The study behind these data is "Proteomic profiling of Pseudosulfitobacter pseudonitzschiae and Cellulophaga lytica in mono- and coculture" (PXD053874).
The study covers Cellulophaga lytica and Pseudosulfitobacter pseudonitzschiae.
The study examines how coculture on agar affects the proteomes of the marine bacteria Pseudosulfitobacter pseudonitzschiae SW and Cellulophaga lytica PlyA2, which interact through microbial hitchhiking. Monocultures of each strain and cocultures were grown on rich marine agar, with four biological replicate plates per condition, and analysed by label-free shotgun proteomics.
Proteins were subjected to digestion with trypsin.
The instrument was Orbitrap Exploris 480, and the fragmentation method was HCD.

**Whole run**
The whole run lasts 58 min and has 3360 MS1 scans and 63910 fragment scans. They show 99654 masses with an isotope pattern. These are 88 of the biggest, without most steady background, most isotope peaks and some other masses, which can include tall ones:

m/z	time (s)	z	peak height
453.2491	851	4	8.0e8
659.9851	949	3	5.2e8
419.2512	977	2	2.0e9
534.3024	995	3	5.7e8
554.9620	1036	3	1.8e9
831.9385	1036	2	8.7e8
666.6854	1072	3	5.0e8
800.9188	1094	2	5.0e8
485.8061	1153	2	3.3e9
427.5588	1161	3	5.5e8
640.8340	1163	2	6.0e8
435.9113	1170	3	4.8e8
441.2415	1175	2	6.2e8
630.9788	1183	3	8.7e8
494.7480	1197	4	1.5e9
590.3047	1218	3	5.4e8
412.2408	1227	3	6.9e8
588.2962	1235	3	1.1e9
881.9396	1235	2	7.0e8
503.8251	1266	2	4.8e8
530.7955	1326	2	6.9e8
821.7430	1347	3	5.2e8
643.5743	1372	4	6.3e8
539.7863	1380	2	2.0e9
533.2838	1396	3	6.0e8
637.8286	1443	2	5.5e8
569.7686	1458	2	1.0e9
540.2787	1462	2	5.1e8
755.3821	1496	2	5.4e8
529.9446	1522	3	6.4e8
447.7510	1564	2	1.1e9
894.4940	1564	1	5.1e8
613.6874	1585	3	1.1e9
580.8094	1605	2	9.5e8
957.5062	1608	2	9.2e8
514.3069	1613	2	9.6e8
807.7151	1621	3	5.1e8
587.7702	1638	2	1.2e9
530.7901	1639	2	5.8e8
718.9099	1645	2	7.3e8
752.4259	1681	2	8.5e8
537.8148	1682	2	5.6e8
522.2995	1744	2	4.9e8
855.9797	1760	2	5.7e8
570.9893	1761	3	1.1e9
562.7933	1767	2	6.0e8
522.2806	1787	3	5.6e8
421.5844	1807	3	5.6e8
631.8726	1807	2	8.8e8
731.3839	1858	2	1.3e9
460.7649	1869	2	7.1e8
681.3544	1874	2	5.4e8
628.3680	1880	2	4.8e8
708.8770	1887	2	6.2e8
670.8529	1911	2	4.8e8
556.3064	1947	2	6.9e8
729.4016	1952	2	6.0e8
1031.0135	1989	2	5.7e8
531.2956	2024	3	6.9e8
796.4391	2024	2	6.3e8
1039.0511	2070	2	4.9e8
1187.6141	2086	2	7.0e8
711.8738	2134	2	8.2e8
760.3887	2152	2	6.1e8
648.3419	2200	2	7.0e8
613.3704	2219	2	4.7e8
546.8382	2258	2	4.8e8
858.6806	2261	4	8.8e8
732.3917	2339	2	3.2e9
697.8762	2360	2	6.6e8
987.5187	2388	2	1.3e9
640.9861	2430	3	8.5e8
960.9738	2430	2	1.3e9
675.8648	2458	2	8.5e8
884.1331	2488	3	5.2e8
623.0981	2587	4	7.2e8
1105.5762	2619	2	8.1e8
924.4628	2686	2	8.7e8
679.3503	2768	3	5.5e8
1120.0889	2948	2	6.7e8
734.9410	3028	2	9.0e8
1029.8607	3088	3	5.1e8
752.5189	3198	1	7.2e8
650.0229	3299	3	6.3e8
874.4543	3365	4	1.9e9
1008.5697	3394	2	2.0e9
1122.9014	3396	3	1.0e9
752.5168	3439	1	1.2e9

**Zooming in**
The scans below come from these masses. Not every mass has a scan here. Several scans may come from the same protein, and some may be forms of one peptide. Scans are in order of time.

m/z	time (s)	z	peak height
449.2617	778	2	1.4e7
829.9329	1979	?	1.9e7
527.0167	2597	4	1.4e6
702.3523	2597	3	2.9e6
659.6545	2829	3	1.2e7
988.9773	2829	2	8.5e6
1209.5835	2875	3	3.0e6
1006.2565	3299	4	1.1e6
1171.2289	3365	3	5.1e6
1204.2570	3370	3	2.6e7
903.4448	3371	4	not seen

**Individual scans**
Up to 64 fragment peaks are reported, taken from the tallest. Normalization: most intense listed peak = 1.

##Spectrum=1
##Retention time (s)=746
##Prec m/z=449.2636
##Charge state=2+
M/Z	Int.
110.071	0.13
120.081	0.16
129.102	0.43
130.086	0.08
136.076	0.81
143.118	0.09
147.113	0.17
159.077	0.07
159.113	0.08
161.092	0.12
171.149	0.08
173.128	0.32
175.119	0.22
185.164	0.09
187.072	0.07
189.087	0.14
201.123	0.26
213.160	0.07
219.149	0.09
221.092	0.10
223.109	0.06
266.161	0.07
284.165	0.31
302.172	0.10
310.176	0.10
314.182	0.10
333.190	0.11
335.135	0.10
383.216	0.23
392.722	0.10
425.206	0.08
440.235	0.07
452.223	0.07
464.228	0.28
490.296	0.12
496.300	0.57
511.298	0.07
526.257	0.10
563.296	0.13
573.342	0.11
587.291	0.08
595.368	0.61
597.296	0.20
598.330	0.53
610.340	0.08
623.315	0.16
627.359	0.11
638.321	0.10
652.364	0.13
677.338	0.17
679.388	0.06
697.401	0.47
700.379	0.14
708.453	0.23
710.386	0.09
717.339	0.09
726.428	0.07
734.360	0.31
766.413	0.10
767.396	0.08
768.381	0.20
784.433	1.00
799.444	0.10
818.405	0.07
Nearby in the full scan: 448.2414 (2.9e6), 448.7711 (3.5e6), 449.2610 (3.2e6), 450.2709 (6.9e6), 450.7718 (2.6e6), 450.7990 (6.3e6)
Call: ISVSNLHK (high, 99%)
Source protein: Ribonucleoside-diphosphate reductase (Celly_1670, F0RAT8)
Labelled peaks: 147.113 [y1+], 511.298 [y4+], 598.330 [y5+], 697.401 [y6+], 784.433 [y7+], 392.722 [y7++], 201.123 [b2+], 129.102 [y1-H2O+], 130.086 [y1-NH3+], 266.161 [y2-H2O+], 679.388 [y6-H2O+], 766.413 [y7-H2O+], 767.396 [y7-NH3+], 173.128 [a2+], 452.223 [int. SNLH], 110.071 [imm H]
Probable second peptide in the scan: TSIVIAHR, charge 2, m/z 448.77; its peaks: 175.119 [y1+], 189.087 [b2+], 302.172 [b3+], 383.216 [y3+], 496.300 [y4+], 595.368 [y5+], 708.453 [y6+]

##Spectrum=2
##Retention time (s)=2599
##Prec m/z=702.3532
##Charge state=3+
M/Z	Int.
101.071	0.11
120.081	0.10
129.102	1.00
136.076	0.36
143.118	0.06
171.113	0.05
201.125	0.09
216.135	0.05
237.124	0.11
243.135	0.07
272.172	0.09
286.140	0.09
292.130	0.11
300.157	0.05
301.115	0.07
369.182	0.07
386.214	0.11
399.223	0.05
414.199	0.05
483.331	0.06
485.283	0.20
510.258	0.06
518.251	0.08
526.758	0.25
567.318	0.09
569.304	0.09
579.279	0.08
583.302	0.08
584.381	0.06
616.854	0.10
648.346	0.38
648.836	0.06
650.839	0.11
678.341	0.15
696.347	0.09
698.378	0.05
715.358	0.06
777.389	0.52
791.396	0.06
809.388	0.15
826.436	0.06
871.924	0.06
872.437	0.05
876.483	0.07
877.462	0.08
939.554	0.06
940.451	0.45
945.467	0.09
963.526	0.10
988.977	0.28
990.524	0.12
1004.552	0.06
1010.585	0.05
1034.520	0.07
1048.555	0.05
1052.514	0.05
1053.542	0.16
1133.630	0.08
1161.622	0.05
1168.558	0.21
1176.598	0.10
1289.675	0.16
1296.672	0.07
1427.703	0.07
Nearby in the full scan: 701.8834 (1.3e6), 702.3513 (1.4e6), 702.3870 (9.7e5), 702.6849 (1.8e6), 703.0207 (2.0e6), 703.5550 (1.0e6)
Call: KSFSEVMKDLYEYVNPR (high, 99%)
Source protein: Ribonucleoside-diphosphate reductase (Celly_1670, F0RAT8)
Labelled peaks: 272.172 [y2+], 386.214 [y3+], 485.283 [y4+], 648.346 [y5+], 777.389 [y6+], 940.451 [y7+], 1053.542 [y8+], 1168.558 [y9+], 1296.672 [y10+], 648.836 [y10++], 1427.703 [y11+], 871.924 [y14++], 945.467 [y15++], 988.977 [y16++], 216.135 [b2+], 579.279 [b5+], 678.341 [b6+], 809.388 [b7+], 1052.514 [b9+], 526.758 [b9++], 583.302 [b10++], 369.182 [y3-NH3+], 518.251 [b9-NH3++], 696.347 [prec-H2O+++], 120.081 [imm F], 136.076 [imm Y]

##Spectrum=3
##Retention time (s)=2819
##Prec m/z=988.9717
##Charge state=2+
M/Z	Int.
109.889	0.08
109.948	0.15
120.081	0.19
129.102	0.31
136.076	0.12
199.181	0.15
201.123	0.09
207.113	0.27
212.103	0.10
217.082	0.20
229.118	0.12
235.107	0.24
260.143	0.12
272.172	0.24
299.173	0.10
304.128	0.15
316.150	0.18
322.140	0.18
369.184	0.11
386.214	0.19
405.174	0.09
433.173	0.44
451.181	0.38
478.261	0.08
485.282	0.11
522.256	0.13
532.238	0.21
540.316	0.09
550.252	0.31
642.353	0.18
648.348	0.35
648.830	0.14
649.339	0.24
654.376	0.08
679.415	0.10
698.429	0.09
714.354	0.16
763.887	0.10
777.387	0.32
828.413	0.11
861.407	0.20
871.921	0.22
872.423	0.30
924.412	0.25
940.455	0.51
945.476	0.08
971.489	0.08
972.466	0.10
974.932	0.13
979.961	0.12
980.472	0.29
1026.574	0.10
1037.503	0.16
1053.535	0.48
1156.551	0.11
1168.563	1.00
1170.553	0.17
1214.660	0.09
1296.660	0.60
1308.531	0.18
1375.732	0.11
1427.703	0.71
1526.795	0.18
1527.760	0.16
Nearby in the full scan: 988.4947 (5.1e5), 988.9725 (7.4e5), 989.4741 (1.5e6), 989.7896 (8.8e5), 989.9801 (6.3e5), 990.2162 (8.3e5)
Relative to scan 2, the neutral mass is about 128.11 Da lighter. Recurring here: scan 2's y6+, y7+, y8+, y9+, y10+, y10++, y11+ and y14++. Moved by the same mass: scan 2's b5+ to 451.181 (b4+ here), b9+ to 924.412 (b8+ here).
Call: SFSEVMKDLYEYVNPR (fairly high, 90%)
Source protein: Ribonucleoside-diphosphate reductase (Celly_1670, F0RAT8)
Labelled peaks: 272.172 [y2+], 386.214 [y3+], 485.282 [y4+], 648.348 [y5+], 777.387 [y6+], 940.455 [y7+], 1053.535 [y8+], 1168.563 [y9+], 1296.660 [y10+], 648.830 [y10++], 1427.703 [y11+], 714.354 [y11++], 763.887 [y12++], 828.413 [y13++], 871.921 [y14++], 235.107 [b2+], 322.140 [b3+], 451.181 [b4+], 550.252 [b5+], 924.412 [b8+], 1037.503 [b9+], 369.184 [y3-NH3+], 304.128 [b3-H2O+], 433.173 [b4-H2O+], 532.238 [b5-H2O+], 207.113 [a2+], 522.256 [a5+], 979.961 [prec-H2O++], 980.472 [prec-NH3++], 201.123 [int. EV-CO], 212.103 [int. NP], 217.082 [int. SE], 229.118 [int. EV], 260.143 [int. MK], 316.150 [int. SEV], 120.081 [imm F], 136.076 [imm Y], 872.423 [y14++ 13C]

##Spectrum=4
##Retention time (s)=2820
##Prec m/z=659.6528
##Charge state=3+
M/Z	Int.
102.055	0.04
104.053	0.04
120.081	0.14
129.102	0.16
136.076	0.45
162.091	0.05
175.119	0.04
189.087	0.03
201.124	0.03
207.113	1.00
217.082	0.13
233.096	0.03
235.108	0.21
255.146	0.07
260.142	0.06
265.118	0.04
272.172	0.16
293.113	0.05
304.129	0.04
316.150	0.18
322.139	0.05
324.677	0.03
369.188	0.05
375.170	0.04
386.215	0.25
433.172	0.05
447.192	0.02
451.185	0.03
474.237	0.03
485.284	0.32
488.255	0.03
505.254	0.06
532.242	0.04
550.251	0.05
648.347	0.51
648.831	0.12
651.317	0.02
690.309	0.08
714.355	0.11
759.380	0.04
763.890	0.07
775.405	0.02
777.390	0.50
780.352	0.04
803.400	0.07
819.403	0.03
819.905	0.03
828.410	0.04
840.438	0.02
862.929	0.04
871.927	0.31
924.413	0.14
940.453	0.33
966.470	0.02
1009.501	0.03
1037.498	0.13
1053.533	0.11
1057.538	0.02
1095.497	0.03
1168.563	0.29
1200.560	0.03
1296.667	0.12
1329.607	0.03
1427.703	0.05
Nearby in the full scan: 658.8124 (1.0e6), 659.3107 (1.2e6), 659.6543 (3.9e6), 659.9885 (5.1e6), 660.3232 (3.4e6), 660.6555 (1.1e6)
Same neutral mass as scan 3, at another charge and at about the same time. Recurring here: scan 3's y9+, y10+, y10++, y11+, y11++, y12++, y13++ and y14++.
Call: SFSEVMKDLYEYVNPR (high, 99%)
Source protein: Ribonucleoside-diphosphate reductase (Celly_1670, F0RAT8)
Labelled peaks: 175.119 [y1+], 272.172 [y2+], 386.215 [y3+], 485.284 [y4+], 648.347 [y5+], 324.677 [y5++], 777.390 [y6+], 940.453 [y7+], 1053.533 [y8+], 1168.563 [y9+], 1296.667 [y10+], 648.831 [y10++], 1427.703 [y11+], 714.355 [y11++], 763.890 [y12++], 828.410 [y13++], 871.927 [y14++], 235.108 [b2+], 322.139 [b3+], 451.185 [b4+], 550.251 [b5+], 924.413 [b8+], 1037.498 [b9+], 1200.560 [b10+], 1329.607 [b11+], 255.146 [y2-NH3+], 369.188 [y3-NH3+], 759.380 [y6-H2O+], 819.403 [y13-H2O++], 819.905 [y13-NH3++], 862.929 [y14-H2O++], 304.129 [b3-H2O+], 433.172 [b4-H2O+], 532.242 [b5-H2O+], 207.113 [a2+], 1009.501 [a9+], 189.087 [int. SE-CO], 217.082 [int. SE], 260.142 [int. MK], 265.118 [int. YE-CO], 293.113 [int. YE], 316.150 [int. SEV], 375.170 [int. MKD], 447.192 [int. SEVM], 474.237 [int. VMKD], 488.255 [int. EVMK], 102.055 [imm E], 104.053 [imm M], 120.081 [imm F], 136.076 [imm Y]

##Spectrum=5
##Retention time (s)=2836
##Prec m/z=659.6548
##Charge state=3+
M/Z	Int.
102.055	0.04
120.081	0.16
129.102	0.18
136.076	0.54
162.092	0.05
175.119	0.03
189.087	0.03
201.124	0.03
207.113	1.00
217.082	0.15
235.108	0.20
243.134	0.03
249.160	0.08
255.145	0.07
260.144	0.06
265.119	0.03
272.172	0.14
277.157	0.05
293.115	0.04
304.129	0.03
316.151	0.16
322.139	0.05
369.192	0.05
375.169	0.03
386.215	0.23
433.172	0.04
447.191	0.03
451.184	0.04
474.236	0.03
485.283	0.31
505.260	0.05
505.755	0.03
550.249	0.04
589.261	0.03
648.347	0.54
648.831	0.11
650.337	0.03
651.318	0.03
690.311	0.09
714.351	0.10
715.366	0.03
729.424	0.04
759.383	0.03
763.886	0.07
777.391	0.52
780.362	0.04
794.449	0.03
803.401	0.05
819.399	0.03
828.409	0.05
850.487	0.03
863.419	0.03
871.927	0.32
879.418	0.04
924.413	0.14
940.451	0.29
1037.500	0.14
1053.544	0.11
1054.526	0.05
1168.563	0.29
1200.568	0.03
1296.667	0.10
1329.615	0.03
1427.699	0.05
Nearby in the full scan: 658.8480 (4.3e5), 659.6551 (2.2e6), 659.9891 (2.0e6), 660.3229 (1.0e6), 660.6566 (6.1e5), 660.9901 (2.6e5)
The same precursor as scan 4 and at about the same time. Shared peaks include that scan's y9+, y10+, y10++, y11+, y11++, y12++, y13++ and y14++.
Call: SFSEVMKDLYEYVNPR (high, 99%)
Source protein: Ribonucleoside-diphosphate reductase (Celly_1670, F0RAT8)
Labelled peaks: 175.119 [y1+], 272.172 [y2+], 386.215 [y3+], 485.283 [y4+], 648.347 [y5+], 777.391 [y6+], 940.451 [y7+], 1053.544 [y8+], 1168.563 [y9+], 1296.667 [y10+], 648.831 [y10++], 1427.699 [y11+], 714.351 [y11++], 763.886 [y12++], 828.409 [y13++], 871.927 [y14++], 235.108 [b2+], 322.139 [b3+], 451.184 [b4+], 550.249 [b5+], 924.413 [b8+], 1037.500 [b9+], 1200.568 [b10+], 1329.615 [b11+], 255.145 [y2-NH3+], 369.192 [y3-NH3+], 759.383 [y6-H2O+], 819.399 [y13-H2O++], 863.419 [y14-NH3++], 304.129 [b3-H2O+], 433.172 [b4-H2O+], 207.113 [a2+], 189.087 [int. SE-CO], 217.082 [int. SE], 249.160 [int. LY-CO], 260.144 [int. MK], 265.119 [int. YE-CO], 277.157 [int. LY], 293.115 [int. YE], 316.151 [int. SEV], 375.169 [int. MKD], 447.191 [int. SEVM], 474.236 [int. VMKD], 102.055 [imm E], 120.081 [imm F], 136.076 [imm Y]

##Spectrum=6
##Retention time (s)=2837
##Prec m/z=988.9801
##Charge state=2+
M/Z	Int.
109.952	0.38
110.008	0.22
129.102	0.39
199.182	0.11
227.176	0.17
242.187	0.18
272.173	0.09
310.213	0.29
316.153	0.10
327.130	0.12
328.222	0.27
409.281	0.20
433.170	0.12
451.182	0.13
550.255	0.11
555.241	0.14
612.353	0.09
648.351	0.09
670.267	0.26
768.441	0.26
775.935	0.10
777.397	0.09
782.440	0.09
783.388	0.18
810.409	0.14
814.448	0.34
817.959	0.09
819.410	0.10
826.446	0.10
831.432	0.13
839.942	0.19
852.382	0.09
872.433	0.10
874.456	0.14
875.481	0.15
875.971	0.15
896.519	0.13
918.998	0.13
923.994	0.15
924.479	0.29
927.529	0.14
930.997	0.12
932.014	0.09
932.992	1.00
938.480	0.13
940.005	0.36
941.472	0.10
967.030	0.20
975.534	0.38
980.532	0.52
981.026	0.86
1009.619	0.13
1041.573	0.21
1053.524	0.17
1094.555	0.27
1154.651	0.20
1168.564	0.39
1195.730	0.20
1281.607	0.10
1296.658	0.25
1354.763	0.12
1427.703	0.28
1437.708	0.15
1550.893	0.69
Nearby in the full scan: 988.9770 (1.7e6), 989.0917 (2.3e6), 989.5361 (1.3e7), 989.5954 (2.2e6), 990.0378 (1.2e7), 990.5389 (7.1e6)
Same neutral mass as scan 5, at another charge and at about the same time. Recurring here: scan 5's b5+, y2+, y5+, y6+, y8+, y9+, y10+ and y11+.
Call: SFSEVMKDLYEYVNPR (fairly high, 90%)
Source protein: Ribonucleoside-diphosphate reductase (Celly_1670, F0RAT8)
Labelled peaks: 272.173 [y2+], 648.351 [y5+], 777.397 [y6+], 1053.524 [y8+], 1168.564 [y9+], 1296.658 [y10+], 1427.703 [y11+], 451.182 [b4+], 550.255 [b5+], 819.410 [y13-H2O++], 433.170 [b4-H2O+]

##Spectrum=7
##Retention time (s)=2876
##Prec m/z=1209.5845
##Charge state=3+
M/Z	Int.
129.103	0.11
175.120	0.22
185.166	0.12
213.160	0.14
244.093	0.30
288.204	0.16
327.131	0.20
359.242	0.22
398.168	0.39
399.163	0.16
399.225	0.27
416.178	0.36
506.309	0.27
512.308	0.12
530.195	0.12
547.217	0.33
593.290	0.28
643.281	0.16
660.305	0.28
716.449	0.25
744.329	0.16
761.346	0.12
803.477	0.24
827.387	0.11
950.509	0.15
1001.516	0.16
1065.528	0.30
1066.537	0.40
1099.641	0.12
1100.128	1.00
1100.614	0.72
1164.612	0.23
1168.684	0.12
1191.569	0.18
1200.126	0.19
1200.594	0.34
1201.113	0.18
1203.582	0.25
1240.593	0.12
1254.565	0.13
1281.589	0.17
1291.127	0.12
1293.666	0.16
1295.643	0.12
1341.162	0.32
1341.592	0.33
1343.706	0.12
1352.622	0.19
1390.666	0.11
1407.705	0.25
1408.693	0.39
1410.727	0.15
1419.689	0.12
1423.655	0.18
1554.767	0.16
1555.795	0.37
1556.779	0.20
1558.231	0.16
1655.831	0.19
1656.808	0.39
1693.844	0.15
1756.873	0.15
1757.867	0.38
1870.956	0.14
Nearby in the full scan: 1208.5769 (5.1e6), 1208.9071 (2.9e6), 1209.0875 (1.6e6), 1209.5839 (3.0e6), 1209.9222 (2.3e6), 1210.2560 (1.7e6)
Call: VIEGLYDGVTTSELDNLAAEIAATM(ox)TTTHPDYAK (low, 60%); or something else (low, 40%)
Source protein: Ribonucleoside-diphosphate reductase (Celly_1670, F0RAT8), if the peptide is right
Labelled peaks: 593.290 [y5+], 1281.589 [y11+], 1352.622 [y12+], 1423.655 [y13+], 1390.666 [y26++], 1558.231 [y29++], 213.160 [b2+], 399.225 [b4+], 512.308 [b5+], 129.103 [y1-H2O+], 185.166 [a2+], 1203.582 [prec-H2O+++]
Probable second peptide in the scan: NETAMLTTFNEVDM(ox)SPIFALR, charge 2, m/z 1208.57; its peaks: 175.120 [y1+], 244.093 [b2+], 288.204 [y2+], 359.242 [y3+], 416.178 [b4+], 506.309 [y4+], 547.217 [b5+], 660.305 [b6+], 716.449 [y6+], 803.477 [y7+], 950.509 [y8+], 1164.612 [y10+], 1407.705 [y12+], 1554.767 [y13+], 1756.873 [y15+]

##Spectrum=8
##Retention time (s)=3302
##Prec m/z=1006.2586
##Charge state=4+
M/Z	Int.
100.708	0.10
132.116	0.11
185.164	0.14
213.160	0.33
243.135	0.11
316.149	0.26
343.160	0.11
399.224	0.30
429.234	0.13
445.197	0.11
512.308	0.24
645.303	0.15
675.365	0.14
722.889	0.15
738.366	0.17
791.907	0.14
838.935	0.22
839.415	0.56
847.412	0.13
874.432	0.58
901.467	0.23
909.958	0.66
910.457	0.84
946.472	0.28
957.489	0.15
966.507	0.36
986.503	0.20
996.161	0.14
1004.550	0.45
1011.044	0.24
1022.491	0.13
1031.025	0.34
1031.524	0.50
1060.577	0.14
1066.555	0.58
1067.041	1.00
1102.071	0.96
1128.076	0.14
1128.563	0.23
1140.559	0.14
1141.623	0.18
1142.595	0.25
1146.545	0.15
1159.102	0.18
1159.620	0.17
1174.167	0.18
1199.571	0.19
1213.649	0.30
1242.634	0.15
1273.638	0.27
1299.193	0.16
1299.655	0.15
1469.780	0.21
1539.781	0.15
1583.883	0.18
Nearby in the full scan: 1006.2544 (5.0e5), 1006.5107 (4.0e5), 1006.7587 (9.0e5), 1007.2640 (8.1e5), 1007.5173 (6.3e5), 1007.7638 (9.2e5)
Call: VIEGLYDGVTTSELDNLAAEIAATMTTTHPDYAKLAAR (fairly high, 90%)
Source protein: Ribonucleoside-diphosphate reductase (Celly_1670, F0RAT8)
Labelled peaks: 1004.550 [y9+], 1141.623 [y10+], 722.889 [y13++], 838.935 [y15++], 874.432 [y16++], 909.958 [y17++], 966.507 [y18++], 1031.025 [y19++], 1066.555 [y20++], 1102.071 [y21++], 213.160 [b2+], 399.224 [b4+], 512.308 [b5+], 675.365 [b6+], 847.412 [b8+], 946.472 [b9+], 957.489 [y18-H2O++], 185.164 [a2+], 243.135 [int. IE], 343.160 [int. LDN], 445.197 [int. SELD], 910.457 [y17++ 13C], 1031.524 [y19++ 13C]

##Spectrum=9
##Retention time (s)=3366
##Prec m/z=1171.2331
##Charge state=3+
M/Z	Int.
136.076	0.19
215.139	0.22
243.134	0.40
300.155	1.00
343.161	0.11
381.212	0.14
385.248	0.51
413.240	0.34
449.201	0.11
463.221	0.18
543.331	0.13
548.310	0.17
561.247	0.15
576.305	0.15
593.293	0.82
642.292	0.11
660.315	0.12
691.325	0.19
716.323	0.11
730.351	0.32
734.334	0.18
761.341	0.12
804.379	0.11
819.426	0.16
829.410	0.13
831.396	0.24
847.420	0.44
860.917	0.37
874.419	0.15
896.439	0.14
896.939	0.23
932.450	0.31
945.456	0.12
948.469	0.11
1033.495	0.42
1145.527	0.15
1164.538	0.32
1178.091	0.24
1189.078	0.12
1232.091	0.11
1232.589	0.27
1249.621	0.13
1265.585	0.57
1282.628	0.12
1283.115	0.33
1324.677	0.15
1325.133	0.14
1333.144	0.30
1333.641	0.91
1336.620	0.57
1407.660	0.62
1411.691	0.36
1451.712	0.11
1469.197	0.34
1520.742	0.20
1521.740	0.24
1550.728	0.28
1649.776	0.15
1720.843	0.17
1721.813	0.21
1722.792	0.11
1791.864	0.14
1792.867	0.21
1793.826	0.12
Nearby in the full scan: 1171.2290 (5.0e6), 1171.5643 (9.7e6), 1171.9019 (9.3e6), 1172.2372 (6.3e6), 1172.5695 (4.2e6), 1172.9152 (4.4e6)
Call: IEGLYDGVTTSELDNLAAEIAATMTTTHPDYAK (high, 99%)
Source protein: Ribonucleoside-diphosphate reductase (Celly_1670, F0RAT8)
Labelled peaks: 381.212 [y3+], 593.293 [y5+], 730.351 [y6+], 831.396 [y7+], 932.450 [y8+], 1033.495 [y9+], 1164.538 [y10+], 1336.620 [y12+], 1407.660 [y13+], 1520.742 [y14+], 1649.776 [y15+], 860.917 [y16++], 896.439 [y17++], 1232.091 [y23++], 1333.144 [y25++], 243.134 [b2+], 300.155 [b3+], 413.240 [b4+], 576.305 [b5+], 691.325 [b6+], 847.420 [b8+], 948.469 [b9+], 1265.585 [b12+], 1720.843 [b16+], 1791.864 [b17+], 829.410 [b8-H2O+], 215.139 [a2+], 385.248 [a4+], 548.310 [a5+], 819.426 [a8+], 343.161 [int. LDN], 449.201 [int. GLYD], 463.221 [int. EGLY], 136.076 [imm Y], 896.939 [y17++ 13C], 1232.589 [y23++ 13C], 1333.641 [y25++ 13C], 1521.740 [y14+ 13C], 1792.867 [b17+ 13C]

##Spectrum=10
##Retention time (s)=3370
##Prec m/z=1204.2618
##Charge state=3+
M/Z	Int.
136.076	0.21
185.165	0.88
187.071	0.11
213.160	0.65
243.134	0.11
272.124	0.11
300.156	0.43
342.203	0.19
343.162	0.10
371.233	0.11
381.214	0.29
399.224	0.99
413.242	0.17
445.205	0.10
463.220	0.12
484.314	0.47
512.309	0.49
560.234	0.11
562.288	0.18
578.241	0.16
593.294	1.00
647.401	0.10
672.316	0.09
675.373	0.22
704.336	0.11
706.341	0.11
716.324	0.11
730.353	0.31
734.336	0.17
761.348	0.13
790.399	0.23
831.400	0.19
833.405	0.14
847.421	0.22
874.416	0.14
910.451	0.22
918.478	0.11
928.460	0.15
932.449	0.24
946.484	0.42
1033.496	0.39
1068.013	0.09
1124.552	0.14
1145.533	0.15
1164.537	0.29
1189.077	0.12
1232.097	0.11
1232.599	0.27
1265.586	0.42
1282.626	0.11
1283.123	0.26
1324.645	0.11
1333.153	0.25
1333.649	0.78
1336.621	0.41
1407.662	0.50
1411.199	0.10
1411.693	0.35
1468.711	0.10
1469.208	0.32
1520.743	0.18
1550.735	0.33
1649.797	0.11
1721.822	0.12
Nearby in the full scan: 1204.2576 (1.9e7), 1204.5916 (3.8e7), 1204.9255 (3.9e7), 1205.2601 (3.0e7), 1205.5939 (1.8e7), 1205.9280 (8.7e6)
Compared with scan 9, the neutral mass is about 99.09 Da heavier. Recurring here: scan 9's y8+, y9+, y10+, y12+, y13+, y14+, y15+ and y23++. Moved by the same mass: scan 9's b6+ to 790.399 (b7+ here).
Call: VIEGLYDGVTTSELDNLAAEIAATMTTTHPDYAK (high, 99%)
Source protein: Ribonucleoside-diphosphate reductase (Celly_1670, F0RAT8)
Labelled peaks: 381.214 [y3+], 593.294 [y5+], 730.353 [y6+], 831.400 [y7+], 932.449 [y8+], 1033.496 [y9+], 1164.537 [y10+], 1265.586 [y11+], 1336.621 [y12+], 1407.662 [y13+], 704.336 [y13++], 1520.743 [y14+], 1649.797 [y15+], 1232.097 [y23++], 1282.626 [y24++], 213.160 [b2+], 342.203 [b3+], 399.224 [b4+], 512.309 [b5+], 675.373 [b6+], 790.399 [b7+], 847.421 [b8+], 946.484 [b9+], 185.165 [a2+], 484.314 [a5+], 187.071 [int. EG], 243.134 [int. IE], 272.124 [int. DGV], 300.156 [int. IEG], 343.162 [int. LDN], 413.242 [int. IEGL], 463.220 [int. EGLY], 136.076 [imm Y], 1232.599 [y23++ 13C], 1283.123 [y24++ 13C]

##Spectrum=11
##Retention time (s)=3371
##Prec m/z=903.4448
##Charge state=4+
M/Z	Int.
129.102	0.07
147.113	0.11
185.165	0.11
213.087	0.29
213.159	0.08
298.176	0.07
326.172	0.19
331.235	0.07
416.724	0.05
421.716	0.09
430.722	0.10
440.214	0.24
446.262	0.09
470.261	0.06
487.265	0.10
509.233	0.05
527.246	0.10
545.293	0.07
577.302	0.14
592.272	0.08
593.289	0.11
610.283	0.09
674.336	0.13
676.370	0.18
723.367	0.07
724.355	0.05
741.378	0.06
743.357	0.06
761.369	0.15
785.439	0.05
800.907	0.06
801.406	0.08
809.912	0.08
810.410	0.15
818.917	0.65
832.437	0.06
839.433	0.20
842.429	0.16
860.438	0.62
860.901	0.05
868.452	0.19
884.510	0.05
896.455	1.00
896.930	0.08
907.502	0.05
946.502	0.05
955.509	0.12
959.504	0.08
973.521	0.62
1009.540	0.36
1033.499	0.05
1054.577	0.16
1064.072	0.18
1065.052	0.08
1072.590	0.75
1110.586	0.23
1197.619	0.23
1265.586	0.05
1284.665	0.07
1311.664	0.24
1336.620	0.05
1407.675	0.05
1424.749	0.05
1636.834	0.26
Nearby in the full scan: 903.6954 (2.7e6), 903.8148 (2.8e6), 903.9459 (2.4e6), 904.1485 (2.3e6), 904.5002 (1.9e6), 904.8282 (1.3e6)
The same neutral mass as scan 10, in a different charge state and at about the same time. Shared peaks include scan 10's b2+, b9+, y5+, y9+, y11+, y12+ and y13+.
Call: VIEGLYDGVTTSELDNLAAEIAATMTTTHPDYAK (fairly high, 90%)
Source protein: Ribonucleoside-diphosphate reductase (Celly_1670, F0RAT8)
Labelled peaks: 147.113 [y1+], 593.289 [y5+], 1033.499 [y9+], 1265.586 [y11+], 1336.620 [y12+], 1407.675 [y13+], 860.901 [y16++], 213.159 [b2+], 946.502 [b9+], 129.102 [y1-H2O+], 185.165 [a2+]
Probable second peptide in the scan: TSKDLESVIVPDINSTLGYVMDAIK, charge 3, m/z 903.47; its peaks: 331.235 [y3+], 446.262 [y4+], 545.293 [b5+], 577.302 [y5+], 674.336 [b6+], 676.370 [y6+], 761.369 [b7+], 839.433 [y7+], 860.438 [b8+], 896.455 [y8+], 973.521 [b9+], 1009.540 [y9+], 1072.590 [b10+], 1110.586 [y10+], 1197.619 [y11+], 1284.665 [b12+], 1311.664 [y12+], 1424.749 [y13+], 1636.834 [y15+]

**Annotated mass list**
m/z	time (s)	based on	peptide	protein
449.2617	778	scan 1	ISVSNLHK	Ribonucleoside-diphosphate reductase (F0RAT8)
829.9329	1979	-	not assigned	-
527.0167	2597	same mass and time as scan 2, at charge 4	KSFSEVMKDLYEYVNPR	Ribonucleoside-diphosphate reductase (F0RAT8)
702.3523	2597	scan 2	KSFSEVMKDLYEYVNPR	Ribonucleoside-diphosphate reductase (F0RAT8)
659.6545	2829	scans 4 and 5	SFSEVMKDLYEYVNPR	Ribonucleoside-diphosphate reductase (F0RAT8)
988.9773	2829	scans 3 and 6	SFSEVMKDLYEYVNPR	Ribonucleoside-diphosphate reductase (F0RAT8)
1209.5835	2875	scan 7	VIEGLYDGVTTSELDNLAAEIAATM(ox)TTTHPDYAK (uncertain)	Ribonucleoside-diphosphate reductase (F0RAT8), if the peptide is right
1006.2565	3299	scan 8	VIEGLYDGVTTSELDNLAAEIAATMTTTHPDYAKLAAR	Ribonucleoside-diphosphate reductase (F0RAT8)
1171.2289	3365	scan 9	IEGLYDGVTTSELDNLAAEIAATMTTTHPDYAK	Ribonucleoside-diphosphate reductase (F0RAT8)
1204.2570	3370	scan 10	VIEGLYDGVTTSELDNLAAEIAATMTTTHPDYAK	Ribonucleoside-diphosphate reductase (F0RAT8)
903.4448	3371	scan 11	VIEGLYDGVTTSELDNLAAEIAATMTTTHPDYAK	Ribonucleoside-diphosphate reductase (F0RAT8)

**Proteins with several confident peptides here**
- Scans 1, 2, 3, 4, 5, 6, 8, 9, 10 and 11: 6 peptides of Ribonucleoside-diphosphate reductase (Celly_1670, F0RAT8). These scans cover residues 42-87 and 91-107 of its 825 residues. Scan 7 may belong here too.